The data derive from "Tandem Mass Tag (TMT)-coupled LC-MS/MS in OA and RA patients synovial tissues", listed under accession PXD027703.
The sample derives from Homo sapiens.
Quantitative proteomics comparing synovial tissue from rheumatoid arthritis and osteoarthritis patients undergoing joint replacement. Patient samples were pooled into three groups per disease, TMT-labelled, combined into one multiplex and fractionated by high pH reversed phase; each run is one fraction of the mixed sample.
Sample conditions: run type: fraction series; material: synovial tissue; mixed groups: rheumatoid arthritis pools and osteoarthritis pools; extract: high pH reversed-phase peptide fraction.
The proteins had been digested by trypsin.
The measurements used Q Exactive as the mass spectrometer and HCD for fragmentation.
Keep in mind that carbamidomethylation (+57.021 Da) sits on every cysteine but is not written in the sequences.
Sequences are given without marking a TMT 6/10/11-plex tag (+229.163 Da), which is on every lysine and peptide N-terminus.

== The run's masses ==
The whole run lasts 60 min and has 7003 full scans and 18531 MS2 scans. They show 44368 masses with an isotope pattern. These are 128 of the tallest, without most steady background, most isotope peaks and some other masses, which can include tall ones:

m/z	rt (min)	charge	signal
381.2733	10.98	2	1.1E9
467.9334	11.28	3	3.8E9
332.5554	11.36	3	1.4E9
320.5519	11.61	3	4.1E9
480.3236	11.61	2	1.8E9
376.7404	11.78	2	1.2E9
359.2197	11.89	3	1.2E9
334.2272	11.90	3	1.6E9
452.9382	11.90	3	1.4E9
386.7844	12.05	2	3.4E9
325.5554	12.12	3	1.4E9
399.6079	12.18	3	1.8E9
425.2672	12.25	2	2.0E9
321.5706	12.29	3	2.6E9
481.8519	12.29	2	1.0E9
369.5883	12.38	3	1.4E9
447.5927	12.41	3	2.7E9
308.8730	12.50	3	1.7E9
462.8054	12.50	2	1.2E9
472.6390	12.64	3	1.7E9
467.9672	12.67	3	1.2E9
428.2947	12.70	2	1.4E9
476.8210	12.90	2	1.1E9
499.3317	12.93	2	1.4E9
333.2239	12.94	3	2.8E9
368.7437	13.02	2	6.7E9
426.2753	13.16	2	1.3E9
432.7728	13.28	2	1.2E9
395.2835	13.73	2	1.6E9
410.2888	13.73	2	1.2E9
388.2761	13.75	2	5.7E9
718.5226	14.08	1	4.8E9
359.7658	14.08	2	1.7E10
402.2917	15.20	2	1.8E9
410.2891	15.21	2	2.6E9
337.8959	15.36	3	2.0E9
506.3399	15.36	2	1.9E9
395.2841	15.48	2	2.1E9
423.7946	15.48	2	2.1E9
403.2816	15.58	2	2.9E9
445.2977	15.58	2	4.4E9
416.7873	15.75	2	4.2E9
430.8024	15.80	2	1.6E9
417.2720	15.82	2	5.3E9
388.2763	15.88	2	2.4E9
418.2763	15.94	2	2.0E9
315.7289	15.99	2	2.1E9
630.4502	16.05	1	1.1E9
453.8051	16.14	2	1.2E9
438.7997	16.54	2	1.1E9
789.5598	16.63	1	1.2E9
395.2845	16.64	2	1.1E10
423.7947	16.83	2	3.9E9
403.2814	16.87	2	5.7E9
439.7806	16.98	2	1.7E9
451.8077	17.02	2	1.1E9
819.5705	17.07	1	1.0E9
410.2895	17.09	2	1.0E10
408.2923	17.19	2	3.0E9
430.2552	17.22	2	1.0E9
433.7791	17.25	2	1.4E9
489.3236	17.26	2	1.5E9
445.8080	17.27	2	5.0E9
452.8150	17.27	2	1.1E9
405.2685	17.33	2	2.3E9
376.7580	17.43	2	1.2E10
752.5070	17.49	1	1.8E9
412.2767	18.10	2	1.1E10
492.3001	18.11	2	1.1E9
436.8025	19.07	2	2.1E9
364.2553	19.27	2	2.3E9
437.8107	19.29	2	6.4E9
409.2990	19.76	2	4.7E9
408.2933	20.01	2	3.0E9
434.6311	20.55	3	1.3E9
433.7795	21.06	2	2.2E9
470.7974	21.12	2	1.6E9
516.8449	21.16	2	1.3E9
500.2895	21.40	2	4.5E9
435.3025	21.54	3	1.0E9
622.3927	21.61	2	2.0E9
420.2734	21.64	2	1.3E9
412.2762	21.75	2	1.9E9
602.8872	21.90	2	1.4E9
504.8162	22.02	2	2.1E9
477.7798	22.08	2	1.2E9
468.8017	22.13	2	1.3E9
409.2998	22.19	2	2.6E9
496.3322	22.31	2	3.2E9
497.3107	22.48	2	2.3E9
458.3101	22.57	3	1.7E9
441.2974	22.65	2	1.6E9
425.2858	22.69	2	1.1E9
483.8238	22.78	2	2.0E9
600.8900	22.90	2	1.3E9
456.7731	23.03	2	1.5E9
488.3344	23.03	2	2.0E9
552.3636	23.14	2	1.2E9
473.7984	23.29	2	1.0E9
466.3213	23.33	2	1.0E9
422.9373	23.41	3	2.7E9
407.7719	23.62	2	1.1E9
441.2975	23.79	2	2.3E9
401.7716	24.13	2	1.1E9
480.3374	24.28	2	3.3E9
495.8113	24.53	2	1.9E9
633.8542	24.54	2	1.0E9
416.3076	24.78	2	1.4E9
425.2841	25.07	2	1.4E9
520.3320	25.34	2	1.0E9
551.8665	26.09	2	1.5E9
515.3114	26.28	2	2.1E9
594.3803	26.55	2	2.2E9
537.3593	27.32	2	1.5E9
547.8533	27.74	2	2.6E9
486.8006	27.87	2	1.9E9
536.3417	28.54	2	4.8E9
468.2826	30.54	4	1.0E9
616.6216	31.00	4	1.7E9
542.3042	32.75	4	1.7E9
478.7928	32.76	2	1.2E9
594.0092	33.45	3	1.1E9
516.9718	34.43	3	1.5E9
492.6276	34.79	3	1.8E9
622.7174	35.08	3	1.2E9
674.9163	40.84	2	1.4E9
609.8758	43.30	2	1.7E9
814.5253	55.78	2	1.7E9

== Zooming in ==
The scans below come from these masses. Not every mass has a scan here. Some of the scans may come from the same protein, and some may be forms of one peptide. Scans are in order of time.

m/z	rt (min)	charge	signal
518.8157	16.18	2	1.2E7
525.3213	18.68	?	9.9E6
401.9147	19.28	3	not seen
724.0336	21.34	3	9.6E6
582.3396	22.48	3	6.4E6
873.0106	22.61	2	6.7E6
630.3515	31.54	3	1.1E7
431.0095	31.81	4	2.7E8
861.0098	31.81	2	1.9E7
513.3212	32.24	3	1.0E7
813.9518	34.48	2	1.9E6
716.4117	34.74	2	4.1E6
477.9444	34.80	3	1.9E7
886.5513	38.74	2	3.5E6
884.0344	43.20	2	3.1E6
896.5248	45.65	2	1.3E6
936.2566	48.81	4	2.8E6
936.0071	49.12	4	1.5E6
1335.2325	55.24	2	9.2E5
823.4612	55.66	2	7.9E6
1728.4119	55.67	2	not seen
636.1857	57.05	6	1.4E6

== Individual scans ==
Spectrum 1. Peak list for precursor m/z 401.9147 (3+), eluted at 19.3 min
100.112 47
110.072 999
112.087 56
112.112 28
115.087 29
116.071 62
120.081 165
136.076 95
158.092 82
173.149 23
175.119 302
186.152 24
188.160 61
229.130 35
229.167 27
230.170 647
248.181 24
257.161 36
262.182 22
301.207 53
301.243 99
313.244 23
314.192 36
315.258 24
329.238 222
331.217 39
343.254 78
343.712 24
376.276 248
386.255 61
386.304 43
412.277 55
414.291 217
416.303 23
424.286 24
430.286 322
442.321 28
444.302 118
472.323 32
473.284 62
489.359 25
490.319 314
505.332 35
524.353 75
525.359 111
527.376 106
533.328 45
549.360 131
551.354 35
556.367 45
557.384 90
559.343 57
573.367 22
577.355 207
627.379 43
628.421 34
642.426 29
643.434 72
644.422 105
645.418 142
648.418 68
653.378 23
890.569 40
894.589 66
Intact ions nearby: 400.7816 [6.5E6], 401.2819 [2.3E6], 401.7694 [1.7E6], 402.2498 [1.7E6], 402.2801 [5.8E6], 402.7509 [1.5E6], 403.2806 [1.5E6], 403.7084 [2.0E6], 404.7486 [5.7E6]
Peak labels: 376.276 y1 +K; 577.355 y4 +SGG; 343.254 b1 +L; 490.319 b2 +F; 627.379 b3 +H; 314.192 b3^2; 473.284 y3-NH3; 559.343 y4-H2O; 315.258 a1; 110.072 immonium H; 120.081 immonium F; 230.170 whole tag
Best hit: LFHSGGK
Conf.: favoured
Protein: Platelet-activating factor acetylhydrolase IB subunit beta (PAFAH1B1, P43034), if the peptide is right

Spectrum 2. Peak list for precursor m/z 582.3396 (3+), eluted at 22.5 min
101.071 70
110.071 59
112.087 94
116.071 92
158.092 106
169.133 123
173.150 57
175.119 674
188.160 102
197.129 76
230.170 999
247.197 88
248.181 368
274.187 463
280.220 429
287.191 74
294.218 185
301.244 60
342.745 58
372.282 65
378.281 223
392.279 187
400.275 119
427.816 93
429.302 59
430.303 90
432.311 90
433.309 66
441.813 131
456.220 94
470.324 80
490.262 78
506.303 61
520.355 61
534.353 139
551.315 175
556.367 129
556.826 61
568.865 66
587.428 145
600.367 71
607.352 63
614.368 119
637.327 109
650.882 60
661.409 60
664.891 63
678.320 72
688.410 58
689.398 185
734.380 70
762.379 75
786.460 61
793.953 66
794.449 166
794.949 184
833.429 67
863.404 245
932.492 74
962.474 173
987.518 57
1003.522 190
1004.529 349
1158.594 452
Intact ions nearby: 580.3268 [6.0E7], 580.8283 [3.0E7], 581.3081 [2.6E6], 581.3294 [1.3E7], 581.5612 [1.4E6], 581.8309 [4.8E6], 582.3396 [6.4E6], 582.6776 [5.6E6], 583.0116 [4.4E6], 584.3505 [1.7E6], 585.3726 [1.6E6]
Peak labels: 175.119 y1 +R; 678.320 y5; 863.404 y7 +GQ; 962.474 y8 +V; 1158.594 y10 +PV; 587.428 b1 +K; 294.218 b1^2; 342.745 b2^2 +P; 392.279 b3^2 +V; 441.813 b4^2 +V; 470.324 b5^2 +G; 534.353 b6^2 +Q; 614.368 b7^2 +C; 664.891 b8^2 +T; 158.092 y1-NH3; 101.071 immonium Q; 112.087 immonium R-NH3; 230.170 whole tag
Best hit: KPVVGQCTIER
Conf.: probable
Protein: Myoferlin (MYOF, Q9NZM1)

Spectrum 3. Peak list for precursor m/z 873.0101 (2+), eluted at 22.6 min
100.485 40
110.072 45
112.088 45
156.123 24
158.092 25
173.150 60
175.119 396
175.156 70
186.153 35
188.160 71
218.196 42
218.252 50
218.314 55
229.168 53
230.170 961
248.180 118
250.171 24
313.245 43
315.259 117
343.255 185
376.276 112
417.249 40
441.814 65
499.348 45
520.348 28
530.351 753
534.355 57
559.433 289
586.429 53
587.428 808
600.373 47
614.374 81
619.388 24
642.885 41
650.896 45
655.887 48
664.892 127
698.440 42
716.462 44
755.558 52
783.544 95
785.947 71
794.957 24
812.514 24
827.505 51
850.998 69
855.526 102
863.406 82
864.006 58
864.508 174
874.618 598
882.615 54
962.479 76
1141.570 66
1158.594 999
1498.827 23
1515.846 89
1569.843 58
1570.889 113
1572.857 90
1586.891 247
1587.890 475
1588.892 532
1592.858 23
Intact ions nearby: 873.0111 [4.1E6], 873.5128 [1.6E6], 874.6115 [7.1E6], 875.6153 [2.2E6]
Same neutral mass as scan 2, in a different charge state and at about the same time. Recurring here: that scan's b1, b6^2, b7^2, b8^2, y1, y7, y8 and y10.
Peak labels: 175.119 y1 +R; 417.249 y3 +IE; 863.406 y7; 962.479 y8 +V; 1158.594 y10 +PV; 587.428 b1 +K; 783.544 b3 +PV; 882.615 b4 +V; 534.355 b6^2 +GQ; 614.374 b7^2 +C; 664.892 b8^2 +T; 1570.889 b10 +IE; 785.947 b10^2; 158.092 y1-NH3; 1141.570 y10-NH3; 655.887 b8-H2O^2; 559.433 a1; 755.558 a3; 864.006 precursor-H2O^2; 864.508 precursor-NH3^2; 112.088 immonium R-NH3; 230.170 whole tag
Best hit: KPVVGQCTIER
Conf.: secure
Protein: Myoferlin (MYOF, Q9NZM1)

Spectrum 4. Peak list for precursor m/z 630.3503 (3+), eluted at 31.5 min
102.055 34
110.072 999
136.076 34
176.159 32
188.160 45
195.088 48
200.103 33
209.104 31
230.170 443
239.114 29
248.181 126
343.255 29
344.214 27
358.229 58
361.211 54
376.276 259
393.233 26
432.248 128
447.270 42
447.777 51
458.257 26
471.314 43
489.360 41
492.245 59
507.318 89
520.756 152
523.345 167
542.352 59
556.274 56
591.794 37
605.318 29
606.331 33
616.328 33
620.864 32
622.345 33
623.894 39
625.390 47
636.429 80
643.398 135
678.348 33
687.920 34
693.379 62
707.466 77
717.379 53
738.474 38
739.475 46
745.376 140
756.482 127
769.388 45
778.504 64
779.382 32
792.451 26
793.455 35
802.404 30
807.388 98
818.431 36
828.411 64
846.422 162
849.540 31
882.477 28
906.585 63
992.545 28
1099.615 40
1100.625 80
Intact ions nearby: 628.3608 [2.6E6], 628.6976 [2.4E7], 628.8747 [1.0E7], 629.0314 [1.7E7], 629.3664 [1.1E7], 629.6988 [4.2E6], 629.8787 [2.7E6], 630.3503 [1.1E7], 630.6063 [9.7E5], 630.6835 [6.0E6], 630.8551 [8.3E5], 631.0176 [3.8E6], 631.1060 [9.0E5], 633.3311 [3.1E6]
Peak labels: 376.276 y1 +K; 523.345 y2 +F; 636.429 y3 +I; 707.466 y4 +A; 778.504 y5 +A; 849.540 y6 +A; 361.211 b1 +M; 432.248 b2 +A; 616.328 b4 +PS; 745.376 b5 +E; 846.422 b6 +T; 492.245 b7^2 +H; 520.756 b8^2 +G; 556.274 b9^2 +A; 591.794 b10^2 +A; 828.411 b6-H2O; 717.379 a5; 818.431 a6; 195.088 int. HG; 200.103 int. GAA; 239.114 int. TH; 102.055 immonium E; 110.072 immonium H; 230.170 whole tag
Best hit: MAPSETHGAAAIFK
Conf.: secure
Protein: Myoferlin (MYOF, Q9NZM1)

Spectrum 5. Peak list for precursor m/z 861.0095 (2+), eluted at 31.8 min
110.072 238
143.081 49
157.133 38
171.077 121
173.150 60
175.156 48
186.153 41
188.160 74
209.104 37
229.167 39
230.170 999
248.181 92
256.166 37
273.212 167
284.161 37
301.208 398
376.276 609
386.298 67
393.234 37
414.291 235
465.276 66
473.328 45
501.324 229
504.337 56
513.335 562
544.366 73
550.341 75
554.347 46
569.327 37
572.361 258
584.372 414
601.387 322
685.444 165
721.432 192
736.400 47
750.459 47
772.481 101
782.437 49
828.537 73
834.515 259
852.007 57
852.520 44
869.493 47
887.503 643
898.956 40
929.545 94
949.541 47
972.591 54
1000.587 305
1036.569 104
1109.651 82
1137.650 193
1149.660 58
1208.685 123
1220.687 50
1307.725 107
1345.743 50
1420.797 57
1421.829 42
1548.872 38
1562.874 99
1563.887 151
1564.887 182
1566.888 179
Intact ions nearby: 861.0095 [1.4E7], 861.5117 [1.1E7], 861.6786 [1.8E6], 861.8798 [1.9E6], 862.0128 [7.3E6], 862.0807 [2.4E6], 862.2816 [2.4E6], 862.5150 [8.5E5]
Peak labels: 376.276 y1 +K; 513.335 y2 +H; 584.372 y3 +A; 721.432 y4 +H; 834.515 y5 +L; 949.541 y6 +D; 1036.569 y7 +S; 1149.660 y8 +L; 1220.687 y9 +A; 1307.725 y10 +S; 301.208 b1 +A; 414.291 b2 +L; 501.324 b3 +S; 572.361 b4 +A; 685.444 b5 +L; 772.481 b6 +S; 887.503 b7 +D; 1000.587 b8 +L; 1137.650 b9 +H; 569.327 b9^2; 1208.685 b10 +A; 1345.743 b11 +H; 554.347 b4-H2O; 869.493 b7-H2O; 273.212 a1; 386.298 a2; 473.328 a3; 544.366 a4; 972.591 a8; 1109.651 a9; 852.007 precursor-H2O^2; 209.104 int. HA; 110.072 immonium H; 230.170 whole tag
Best hit: ALSALSDLHAHK
Conf.: secure
Protein: Hemoglobin subunit alpha (HBA1, P69905) (or a close relative)

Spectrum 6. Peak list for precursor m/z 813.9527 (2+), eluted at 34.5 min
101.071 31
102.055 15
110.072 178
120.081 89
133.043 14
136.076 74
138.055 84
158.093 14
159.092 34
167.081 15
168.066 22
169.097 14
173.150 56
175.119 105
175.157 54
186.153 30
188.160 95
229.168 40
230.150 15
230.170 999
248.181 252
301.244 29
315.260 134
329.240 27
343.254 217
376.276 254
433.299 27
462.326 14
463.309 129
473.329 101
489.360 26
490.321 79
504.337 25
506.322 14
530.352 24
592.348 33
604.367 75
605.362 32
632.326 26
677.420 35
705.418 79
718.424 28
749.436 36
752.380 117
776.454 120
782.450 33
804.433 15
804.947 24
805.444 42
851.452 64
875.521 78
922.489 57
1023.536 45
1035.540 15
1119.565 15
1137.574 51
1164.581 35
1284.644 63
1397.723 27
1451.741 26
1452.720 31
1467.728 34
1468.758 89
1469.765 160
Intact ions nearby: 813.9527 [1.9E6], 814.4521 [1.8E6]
Peak labels: 376.276 y1 +K; 463.309 y2 +S; 592.348 y3 +E; 752.380 y4 +C; 851.452 y5 +V; 922.489 y6 +A; 1023.536 y7 +T; 1137.574 y8 +N; 1284.644 y9 +F; 343.254 b1 +L; 490.321 b2 +F; 604.367 b3 +N; 705.418 b4 +T; 776.454 b5 +A; 875.521 b6 +V; 1035.540 b7 +C; 1164.581 b8 +E; 1119.565 y8-H2O; 315.260 a1; 462.326 a2; 677.420 a4; 804.947 precursor-H2O^2; 805.444 precursor-NH3^2; 102.055 immonium E; 120.081 immonium F; 133.043 immonium C(cam); 230.170 whole tag
Best hit: LFNTAVCESK
Conf.: secure
Protein: N-alpha-acetyltransferase 15, NatA auxiliary subunit (NAA15, Q9BXJ9)

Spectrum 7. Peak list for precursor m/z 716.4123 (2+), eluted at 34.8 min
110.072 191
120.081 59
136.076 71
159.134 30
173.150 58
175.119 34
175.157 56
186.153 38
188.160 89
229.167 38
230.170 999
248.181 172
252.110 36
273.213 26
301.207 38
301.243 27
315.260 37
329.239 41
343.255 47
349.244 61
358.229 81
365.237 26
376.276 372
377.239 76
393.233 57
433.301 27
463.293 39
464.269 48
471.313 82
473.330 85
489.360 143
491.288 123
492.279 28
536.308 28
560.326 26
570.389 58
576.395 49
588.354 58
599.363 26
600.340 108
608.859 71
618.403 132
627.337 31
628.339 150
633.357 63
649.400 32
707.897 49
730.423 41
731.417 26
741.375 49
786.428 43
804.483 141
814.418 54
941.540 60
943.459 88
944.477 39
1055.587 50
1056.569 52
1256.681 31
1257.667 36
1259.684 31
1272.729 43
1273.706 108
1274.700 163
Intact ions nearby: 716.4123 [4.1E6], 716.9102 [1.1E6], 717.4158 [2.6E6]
Peak labels: 376.276 y1 +K; 489.360 y2 +L; 618.403 y3 +E; 804.483 y4 +W; 941.540 y5 +H; 1055.587 y6 +N; 377.239 b1 +F; 491.288 b2 +N; 628.339 b3 +H; 814.418 b4 +W; 943.459 b5 +E; 349.244 a1; 600.340 a3; 786.428 a4; 707.897 precursor-NH3^2; 110.072 immonium H; 120.081 immonium F; 230.170 whole tag
Best hit: FNHWELK
Conf.: secure
Protein: Bifunctional glutamate/proline--tRNA ligase (EPRS1, P07814)

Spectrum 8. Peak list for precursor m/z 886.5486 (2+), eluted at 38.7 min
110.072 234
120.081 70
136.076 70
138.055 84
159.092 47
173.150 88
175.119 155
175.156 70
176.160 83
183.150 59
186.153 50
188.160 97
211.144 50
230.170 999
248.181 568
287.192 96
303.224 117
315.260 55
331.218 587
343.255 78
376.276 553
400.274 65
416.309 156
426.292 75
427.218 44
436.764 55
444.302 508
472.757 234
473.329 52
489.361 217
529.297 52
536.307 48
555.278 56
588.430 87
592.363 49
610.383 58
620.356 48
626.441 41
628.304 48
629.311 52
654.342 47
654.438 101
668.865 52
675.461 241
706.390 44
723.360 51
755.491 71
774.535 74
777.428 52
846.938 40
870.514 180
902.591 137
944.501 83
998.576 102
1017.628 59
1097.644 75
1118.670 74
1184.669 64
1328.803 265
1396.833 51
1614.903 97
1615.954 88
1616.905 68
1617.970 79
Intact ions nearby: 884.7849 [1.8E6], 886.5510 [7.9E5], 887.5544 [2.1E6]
Peak labels: 376.276 y1 +K; 489.361 y2 +I; 588.430 y3 +V; 675.461 y4 +S; 774.535 y5 +V; 902.591 y6 +Q; 1017.628 y7 +D; 1118.670 y8 +T; 1328.803 y10 +PL; 331.218 b1 +T; 444.302 b2 +L; 654.438 b4 +PL; 755.491 b5 +T; 870.514 b6 +D; 998.576 b7 +Q; 1097.644 b8 +V; 1184.669 b9 +S; 1396.833 b11 +VI; 426.292 b2-H2O; 303.224 a1; 416.309 a2; 626.441 a4; 183.150 int. LP-CO; 211.144 int. LP; 427.218 int. PLTD; 555.278 int. PLTDQ; 230.170 whole tag
Best hit: TLPLTDQVSVIK
Conf.: secure
Protein: Splicing factor 3A subunit 1 (SF3A1, Q15459)

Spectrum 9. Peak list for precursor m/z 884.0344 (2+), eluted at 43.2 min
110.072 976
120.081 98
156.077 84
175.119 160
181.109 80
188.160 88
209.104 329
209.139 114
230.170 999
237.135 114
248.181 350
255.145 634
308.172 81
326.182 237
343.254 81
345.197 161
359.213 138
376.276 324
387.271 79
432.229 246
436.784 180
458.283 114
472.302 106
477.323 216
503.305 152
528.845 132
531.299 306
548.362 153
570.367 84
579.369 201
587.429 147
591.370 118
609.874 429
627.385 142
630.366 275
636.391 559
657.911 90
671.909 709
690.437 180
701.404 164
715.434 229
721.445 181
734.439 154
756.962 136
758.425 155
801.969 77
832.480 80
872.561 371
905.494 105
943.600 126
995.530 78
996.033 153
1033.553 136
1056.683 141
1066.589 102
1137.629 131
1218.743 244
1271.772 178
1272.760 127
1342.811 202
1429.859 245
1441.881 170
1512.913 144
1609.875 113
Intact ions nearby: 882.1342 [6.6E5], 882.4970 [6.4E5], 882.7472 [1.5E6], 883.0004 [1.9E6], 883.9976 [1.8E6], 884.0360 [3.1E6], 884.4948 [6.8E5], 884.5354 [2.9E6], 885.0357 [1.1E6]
Peak labels: 255.145 y2 +HV; 326.182 y3 +A; 587.429 b1 +K; 872.561 b4 +VAD; 943.600 b5 +A; 1056.683 b6 +L; 528.845 b6^2; 579.369 b7^2 +T; 1271.772 b8 +N; 636.391 b8^2; 1342.811 b9 +A; 671.909 b9^2; 1441.881 b10 +V; 721.445 b10^2; 1512.913 b11 +A; 756.962 b11^2; 237.135 y2-H2O; 308.172 y3-H2O; 570.367 b7-H2O^2; 627.385 b8-H2O^2; 181.109 int. AH-CO; 209.104 int. AH; 110.072 immonium H; 230.170 whole tag
Best hit: KVADALTNAVAHV
Conf.: secure
Protein: Hemoglobin subunit alpha (HBA1, P69905) (or a close relative)

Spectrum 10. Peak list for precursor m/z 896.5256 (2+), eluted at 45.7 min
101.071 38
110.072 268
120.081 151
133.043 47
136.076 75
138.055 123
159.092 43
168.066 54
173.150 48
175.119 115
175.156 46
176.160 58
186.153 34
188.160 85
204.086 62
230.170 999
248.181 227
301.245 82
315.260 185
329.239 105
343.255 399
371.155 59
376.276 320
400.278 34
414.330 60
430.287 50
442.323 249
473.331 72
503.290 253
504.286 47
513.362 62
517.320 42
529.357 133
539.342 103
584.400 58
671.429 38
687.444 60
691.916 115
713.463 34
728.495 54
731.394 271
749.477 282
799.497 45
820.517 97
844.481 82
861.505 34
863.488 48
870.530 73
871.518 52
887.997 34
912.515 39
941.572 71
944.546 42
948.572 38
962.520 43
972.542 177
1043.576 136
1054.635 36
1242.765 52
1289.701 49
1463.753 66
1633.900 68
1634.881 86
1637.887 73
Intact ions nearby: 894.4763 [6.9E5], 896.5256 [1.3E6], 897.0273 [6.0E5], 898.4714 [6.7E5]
Peak labels: 376.276 y1 +K; 539.342 y2 +Y; 749.477 y4 +PL; 820.517 y5 +A; 948.572 y6 +Q; 343.255 b1 +I; 503.290 b2 +C; 731.394 b4 +LD; 844.481 b5 +L; 972.542 b6 +Q; 1043.576 b7 +A; 315.260 a1; 944.546 a6; 101.071 immonium Q; 133.043 immonium C(cam); 136.076 immonium Y; 230.170 whole tag
Best hit: ICLDLQAPLYK
Conf.: secure
Protein: Platelet factor 4 (PF4, P02776)

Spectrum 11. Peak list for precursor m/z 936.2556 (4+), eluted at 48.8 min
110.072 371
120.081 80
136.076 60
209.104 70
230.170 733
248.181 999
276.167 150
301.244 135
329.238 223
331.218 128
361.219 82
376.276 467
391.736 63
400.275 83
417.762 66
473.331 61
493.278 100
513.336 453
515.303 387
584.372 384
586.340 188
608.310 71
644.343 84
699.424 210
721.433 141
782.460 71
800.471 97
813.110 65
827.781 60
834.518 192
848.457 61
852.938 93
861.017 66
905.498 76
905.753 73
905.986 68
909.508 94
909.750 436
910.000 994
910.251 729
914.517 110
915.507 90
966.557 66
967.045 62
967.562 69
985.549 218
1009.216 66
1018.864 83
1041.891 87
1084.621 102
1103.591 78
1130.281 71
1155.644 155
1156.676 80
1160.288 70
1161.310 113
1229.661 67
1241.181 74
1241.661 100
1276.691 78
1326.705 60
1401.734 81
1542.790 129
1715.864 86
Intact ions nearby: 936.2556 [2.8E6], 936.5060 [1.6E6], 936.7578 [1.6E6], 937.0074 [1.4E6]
Peak labels: 329.238 b1 +V; 400.275 b2 +A; 515.303 b3 +D; 586.340 b4 +A; 699.424 b5 +L; 800.471 b6 +T; 914.517 b7 +N; 985.549 b8 +A; 1084.621 b9 +V; 782.460 b6-H2O; 301.244 a1; 110.072 immonium H; 230.170 whole tag
Best hit: VADALTNAVAHVDDM[Oxidation]PNALSALSDLHAHKLR as its M+2 isotope
Conf.: favoured
Also possible: VADALTNAVAHVDDMP[Oxidation]NALSALSDLHAHKLR as its M+2 isotope (outside chance)
Positional isomers that this scan does not fully resolve.
Protein: Hemoglobin subunit alpha (HBA1, P69905) (or a close relative)

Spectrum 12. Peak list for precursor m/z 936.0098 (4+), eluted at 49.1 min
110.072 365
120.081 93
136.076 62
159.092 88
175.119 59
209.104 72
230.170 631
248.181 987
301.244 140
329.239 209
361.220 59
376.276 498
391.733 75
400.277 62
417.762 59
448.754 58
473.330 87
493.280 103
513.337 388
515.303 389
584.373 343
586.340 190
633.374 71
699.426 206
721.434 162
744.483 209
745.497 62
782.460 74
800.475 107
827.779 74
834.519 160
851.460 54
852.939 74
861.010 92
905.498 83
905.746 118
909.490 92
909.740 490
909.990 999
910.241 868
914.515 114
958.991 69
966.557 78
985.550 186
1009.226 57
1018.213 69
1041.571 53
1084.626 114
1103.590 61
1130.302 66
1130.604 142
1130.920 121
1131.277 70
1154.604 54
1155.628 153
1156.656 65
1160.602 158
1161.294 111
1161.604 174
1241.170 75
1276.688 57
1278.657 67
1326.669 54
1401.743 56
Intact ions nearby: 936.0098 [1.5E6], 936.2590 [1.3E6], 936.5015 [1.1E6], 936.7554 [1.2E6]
Peak labels: 175.119 y1 +R; 329.239 b1 +V; 400.277 b2 +A; 515.303 b3 +D; 586.340 b4 +A; 699.426 b5 +L; 800.475 b6 +T; 914.515 b7 +N; 985.550 b8 +A; 1084.626 b9 +V; 782.460 b6-H2O; 301.244 a1; 110.072 immonium H; 230.170 whole tag
Best hit: VADALTNAVAHVDDM[Oxidation]PNALSALSDLHAHKLR as its M+1 isotope
Conf.: favoured
Also possible: VADALTNAVAHVDDMP[Oxidation]NALSALSDLHAHKLR as its M+1 isotope (outside chance)
Positional isomers that this scan does not fully resolve.
Protein: Hemoglobin subunit alpha (HBA1, P69905) (or a close relative)

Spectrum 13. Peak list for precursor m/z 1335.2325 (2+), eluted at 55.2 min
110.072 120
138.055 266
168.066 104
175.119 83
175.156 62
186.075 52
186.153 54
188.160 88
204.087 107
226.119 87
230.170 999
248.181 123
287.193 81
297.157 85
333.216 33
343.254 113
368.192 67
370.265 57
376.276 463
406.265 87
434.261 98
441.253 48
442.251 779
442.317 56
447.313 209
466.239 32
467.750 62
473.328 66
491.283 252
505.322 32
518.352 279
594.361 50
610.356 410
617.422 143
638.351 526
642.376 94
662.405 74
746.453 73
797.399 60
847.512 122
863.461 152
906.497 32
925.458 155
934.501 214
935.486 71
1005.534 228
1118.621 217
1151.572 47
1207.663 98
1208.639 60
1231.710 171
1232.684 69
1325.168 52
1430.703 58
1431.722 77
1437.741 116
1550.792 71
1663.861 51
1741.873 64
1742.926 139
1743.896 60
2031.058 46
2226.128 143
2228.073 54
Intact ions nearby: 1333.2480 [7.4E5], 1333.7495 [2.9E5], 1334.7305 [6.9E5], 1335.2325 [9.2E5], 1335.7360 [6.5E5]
Peak labels: 376.276 y1 +K; 447.313 y2 +A; 518.352 y3 +A; 617.422 y4 +V; 746.453 y5 +E; 847.512 y6 +T; 1207.663 y9 +SCI; 1437.741 y11 +TE; 287.193 b1 +G; 434.261 b2 +F; 491.283 b3 +G; 638.351 b4 +F; 863.461 b6 +PQ; 934.501 b7 +A; 1005.534 b8 +A; 1118.621 b9 +L; 1231.710 b10 +I; 406.265 a2; 610.356 a4; 297.157 int. PQA; 368.192 int. PQAA; 594.361 int. PQAALI; 230.170 whole tag
Best hit: GFGFPQAALITESCITEVAAK as its M+1 isotope
Conf.: secure
Protein: Aldehyde oxidase (AOX1, Q06278)

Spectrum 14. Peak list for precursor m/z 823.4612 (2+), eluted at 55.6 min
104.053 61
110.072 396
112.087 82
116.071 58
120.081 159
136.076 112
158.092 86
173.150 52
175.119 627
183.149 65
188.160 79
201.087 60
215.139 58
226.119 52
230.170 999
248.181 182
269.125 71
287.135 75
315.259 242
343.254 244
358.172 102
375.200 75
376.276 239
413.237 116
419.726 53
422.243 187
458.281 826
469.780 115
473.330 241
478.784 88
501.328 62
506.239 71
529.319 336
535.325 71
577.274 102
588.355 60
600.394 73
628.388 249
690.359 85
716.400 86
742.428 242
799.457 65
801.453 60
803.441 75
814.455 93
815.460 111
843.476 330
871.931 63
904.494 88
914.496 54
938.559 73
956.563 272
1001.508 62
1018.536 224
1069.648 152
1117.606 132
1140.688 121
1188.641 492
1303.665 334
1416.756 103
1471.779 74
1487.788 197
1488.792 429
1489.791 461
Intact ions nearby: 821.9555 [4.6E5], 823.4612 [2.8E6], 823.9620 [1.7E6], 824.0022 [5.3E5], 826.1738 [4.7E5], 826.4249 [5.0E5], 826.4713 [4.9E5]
Peak labels: 175.119 y1 +R; 375.200 y3 +AE; 506.239 y4 +M; 577.274 y5 +A; 690.359 y6 +L; 803.441 y7 +L; 904.494 y8 +T; 1018.536 y9 +N; 1117.606 y10 +V; 1188.641 y11 +A; 1303.665 y12 +D; 343.254 b1 +L; 458.281 b2 +D; 529.319 b3 +A; 628.388 b4 +V; 742.428 b5 +N; 843.476 b6 +T; 956.563 b7 +L; 1069.648 b8 +L; 1140.688 b9 +A; 158.092 y1-NH3; 287.135 y2-NH3; 358.172 y3-NH3; 1001.508 y9-NH3; 938.559 b7-H2O; 315.259 a1; 501.328 a3; 600.394 a4; 814.455 precursor-H2O^2; 201.087 int. AE; 215.139 int. TL; 104.053 immonium M; 112.087 immonium R-NH3; 230.170 whole tag
Best hit: LDAVNTLLAMAER
Conf.: secure
Protein: Myoferlin (MYOF, Q9NZM1)

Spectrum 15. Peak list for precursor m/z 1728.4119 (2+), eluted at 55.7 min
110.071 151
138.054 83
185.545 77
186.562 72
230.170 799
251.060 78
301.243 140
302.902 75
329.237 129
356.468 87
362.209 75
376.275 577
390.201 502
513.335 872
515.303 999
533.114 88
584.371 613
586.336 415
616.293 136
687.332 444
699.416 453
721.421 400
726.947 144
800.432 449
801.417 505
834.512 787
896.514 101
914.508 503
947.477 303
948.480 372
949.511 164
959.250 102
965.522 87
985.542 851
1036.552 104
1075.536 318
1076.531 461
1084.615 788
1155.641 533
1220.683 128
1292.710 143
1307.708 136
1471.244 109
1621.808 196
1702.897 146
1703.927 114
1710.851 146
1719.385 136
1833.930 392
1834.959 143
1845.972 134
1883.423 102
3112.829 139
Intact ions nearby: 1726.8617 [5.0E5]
Relative to scan 5, this peptide measures about 1734.80 Da heavier. Recurring here: scan 5's y1, y2, y3, y4, y5, y7, y9 and y10.
Peak labels: 376.275 y1 +K; 513.335 y2 +H; 584.371 y3 +A; 721.421 y4 +H; 834.512 y5 +L; 1036.552 y7 +SD; 1220.683 y9 +AL; 1307.708 y10 +S; 1703.927 y14; 1834.959 y15 +M; 1471.244 y26^2; 329.237 b1 +V; 515.303 b3 +AD; 586.336 b4 +A; 699.416 b5 +L; 914.508 b7 +TN; 985.542 b8 +A; 1084.615 b9 +V; 1155.641 b10 +A; 1292.710 b11 +H; 1621.808 b14 +VDD; 896.514 b7-H2O; 301.243 a1; 1719.385 precursor-H2O^2; 110.071 immonium H; 230.170 whole tag
Best hit: VADALTNAVAHVDDMPN[Deamidated]ALSALSDLHAHK
Conf.: favoured
Protein: Hemoglobin subunit alpha (HBA1, P69905) (or a close relative), if the peptide is right

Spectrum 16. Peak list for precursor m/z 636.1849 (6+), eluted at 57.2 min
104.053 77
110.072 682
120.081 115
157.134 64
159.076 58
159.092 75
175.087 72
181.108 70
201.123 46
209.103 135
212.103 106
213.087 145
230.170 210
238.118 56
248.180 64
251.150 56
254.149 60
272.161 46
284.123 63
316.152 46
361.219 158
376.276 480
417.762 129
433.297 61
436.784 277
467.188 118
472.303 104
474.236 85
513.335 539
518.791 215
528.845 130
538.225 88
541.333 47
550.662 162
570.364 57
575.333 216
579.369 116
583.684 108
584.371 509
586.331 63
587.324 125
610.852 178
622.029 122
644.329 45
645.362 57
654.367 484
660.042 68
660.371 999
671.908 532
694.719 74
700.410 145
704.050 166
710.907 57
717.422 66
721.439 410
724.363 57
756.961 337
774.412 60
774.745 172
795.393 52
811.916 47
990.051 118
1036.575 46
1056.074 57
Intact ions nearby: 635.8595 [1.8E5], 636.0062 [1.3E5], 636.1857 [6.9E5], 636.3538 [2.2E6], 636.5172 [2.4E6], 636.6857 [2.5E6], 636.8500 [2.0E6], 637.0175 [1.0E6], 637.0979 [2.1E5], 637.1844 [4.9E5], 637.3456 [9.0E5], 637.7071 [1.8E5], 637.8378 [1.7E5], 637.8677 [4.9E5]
Compared with scan 9, the neutral mass is about 2045.01 Da heavier. Shared peaks include that scan's b6^2, b7^2, b9^2 and b11^2.
Peak labels: 376.276 y1 +K; 513.335 y2 +H; 584.371 y3 +A; 361.219 y4^2 +H; 417.762 y5^2 +L; 1036.575 y7 +SD; 518.791 y7^2; 575.333 y8^2 +L; 610.852 y9^2 +A; 654.367 y10^2 +S; 710.907 y11^2 +L; 436.784 b4^2; 472.303 b5^2 +A; 528.845 b6^2 +L; 579.369 b7^2 +T; 671.908 b9^2 +NA; 756.961 b11^2 +VA; 550.662 b12^3 +H; 583.684 b13^3 +V; 622.029 b14^3 +D; 990.051 b15^2 +D; 660.371 b15^3; 704.050 b16^3 +M; 774.412 b18^3 +PN; 645.362 y10-H2O^2; 570.364 b7-H2O^2; 159.076 int. SA; 181.108 int. AH-CO; 201.123 int. LS; 209.103 int. AH; 212.103 int. PN; 251.150 int. LH; 254.149 int. ALS-H2O; 272.161 int. ALS; 316.152 int. LSD; 467.188 int. HVDD; 104.053 immonium M; 110.072 immonium H; 230.170 whole tag
Best hit: KVADALTNAVAHVDDMPNALSALSDLHAHK
Conf.: secure
Protein: Hemoglobin subunit alpha (HBA1, P69905) (or a close relative)

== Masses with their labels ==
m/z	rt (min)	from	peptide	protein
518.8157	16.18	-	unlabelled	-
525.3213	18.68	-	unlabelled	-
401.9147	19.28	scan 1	LFHSGGK (uncertain)	PAFAH1B1, if the peptide is right
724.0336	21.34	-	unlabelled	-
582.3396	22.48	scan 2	KPVVGQCTIER	MYOF
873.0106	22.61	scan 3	KPVVGQCTIER	MYOF
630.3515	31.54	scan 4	MAPSETHGAAAIFK	MYOF
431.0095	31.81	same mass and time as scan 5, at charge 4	ALSALSDLHAHK	HBA1 (or a close relative)
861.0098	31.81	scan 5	ALSALSDLHAHK	HBA1 (or a close relative)
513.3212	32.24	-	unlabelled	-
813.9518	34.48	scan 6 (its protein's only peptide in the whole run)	LFNTAVCESK	NAA15 (rests on one peptide)
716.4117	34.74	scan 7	FNHWELK	EPRS1
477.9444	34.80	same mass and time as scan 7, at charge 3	FNHWELK	EPRS1
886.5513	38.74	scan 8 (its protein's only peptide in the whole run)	TLPLTDQVSVIK	SF3A1 (rests on one peptide)
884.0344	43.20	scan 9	KVADALTNAVAHV	HBA1 (or a close relative)
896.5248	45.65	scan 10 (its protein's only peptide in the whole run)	ICLDLQAPLYK	PF4 (rests on one peptide)
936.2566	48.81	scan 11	VADALTNAVAHVDDM[Oxidation]PNALSALSDLHAHKLR as its M+2 isotope (site uncertain)	HBA1 (or a close relative)
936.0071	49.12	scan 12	VADALTNAVAHVDDM[Oxidation]PNALSALSDLHAHKLR as its M+1 isotope (site uncertain)	HBA1 (or a close relative)
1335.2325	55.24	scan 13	GFGFPQAALITESCITEVAAK as its M+1 isotope	AOX1
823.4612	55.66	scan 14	LDAVNTLLAMAER	MYOF
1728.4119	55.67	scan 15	VADALTNAVAHVDDMPN[Deamidated]ALSALSDLHAHK (uncertain)	HBA1 (or a close relative), if the peptide is right
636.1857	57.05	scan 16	KVADALTNAVAHVDDMPNALSALSDLHAHK	HBA1 (or a close relative)

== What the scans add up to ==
- Scans 2, 3, 4 and 14: 3 peptides of Myoferlin (MYOF, Q9NZM1). These scans cover residues 654-666, 1080-1093 and 1386-1396 of its 2061 residues.
- Scans 5, 9, 11, 12 and 16: 4 peptides of Hemoglobin subunit alpha (HBA1, P69905). These scans cover residues 62-93 of its 142 residues. Scan 15 may belong here too.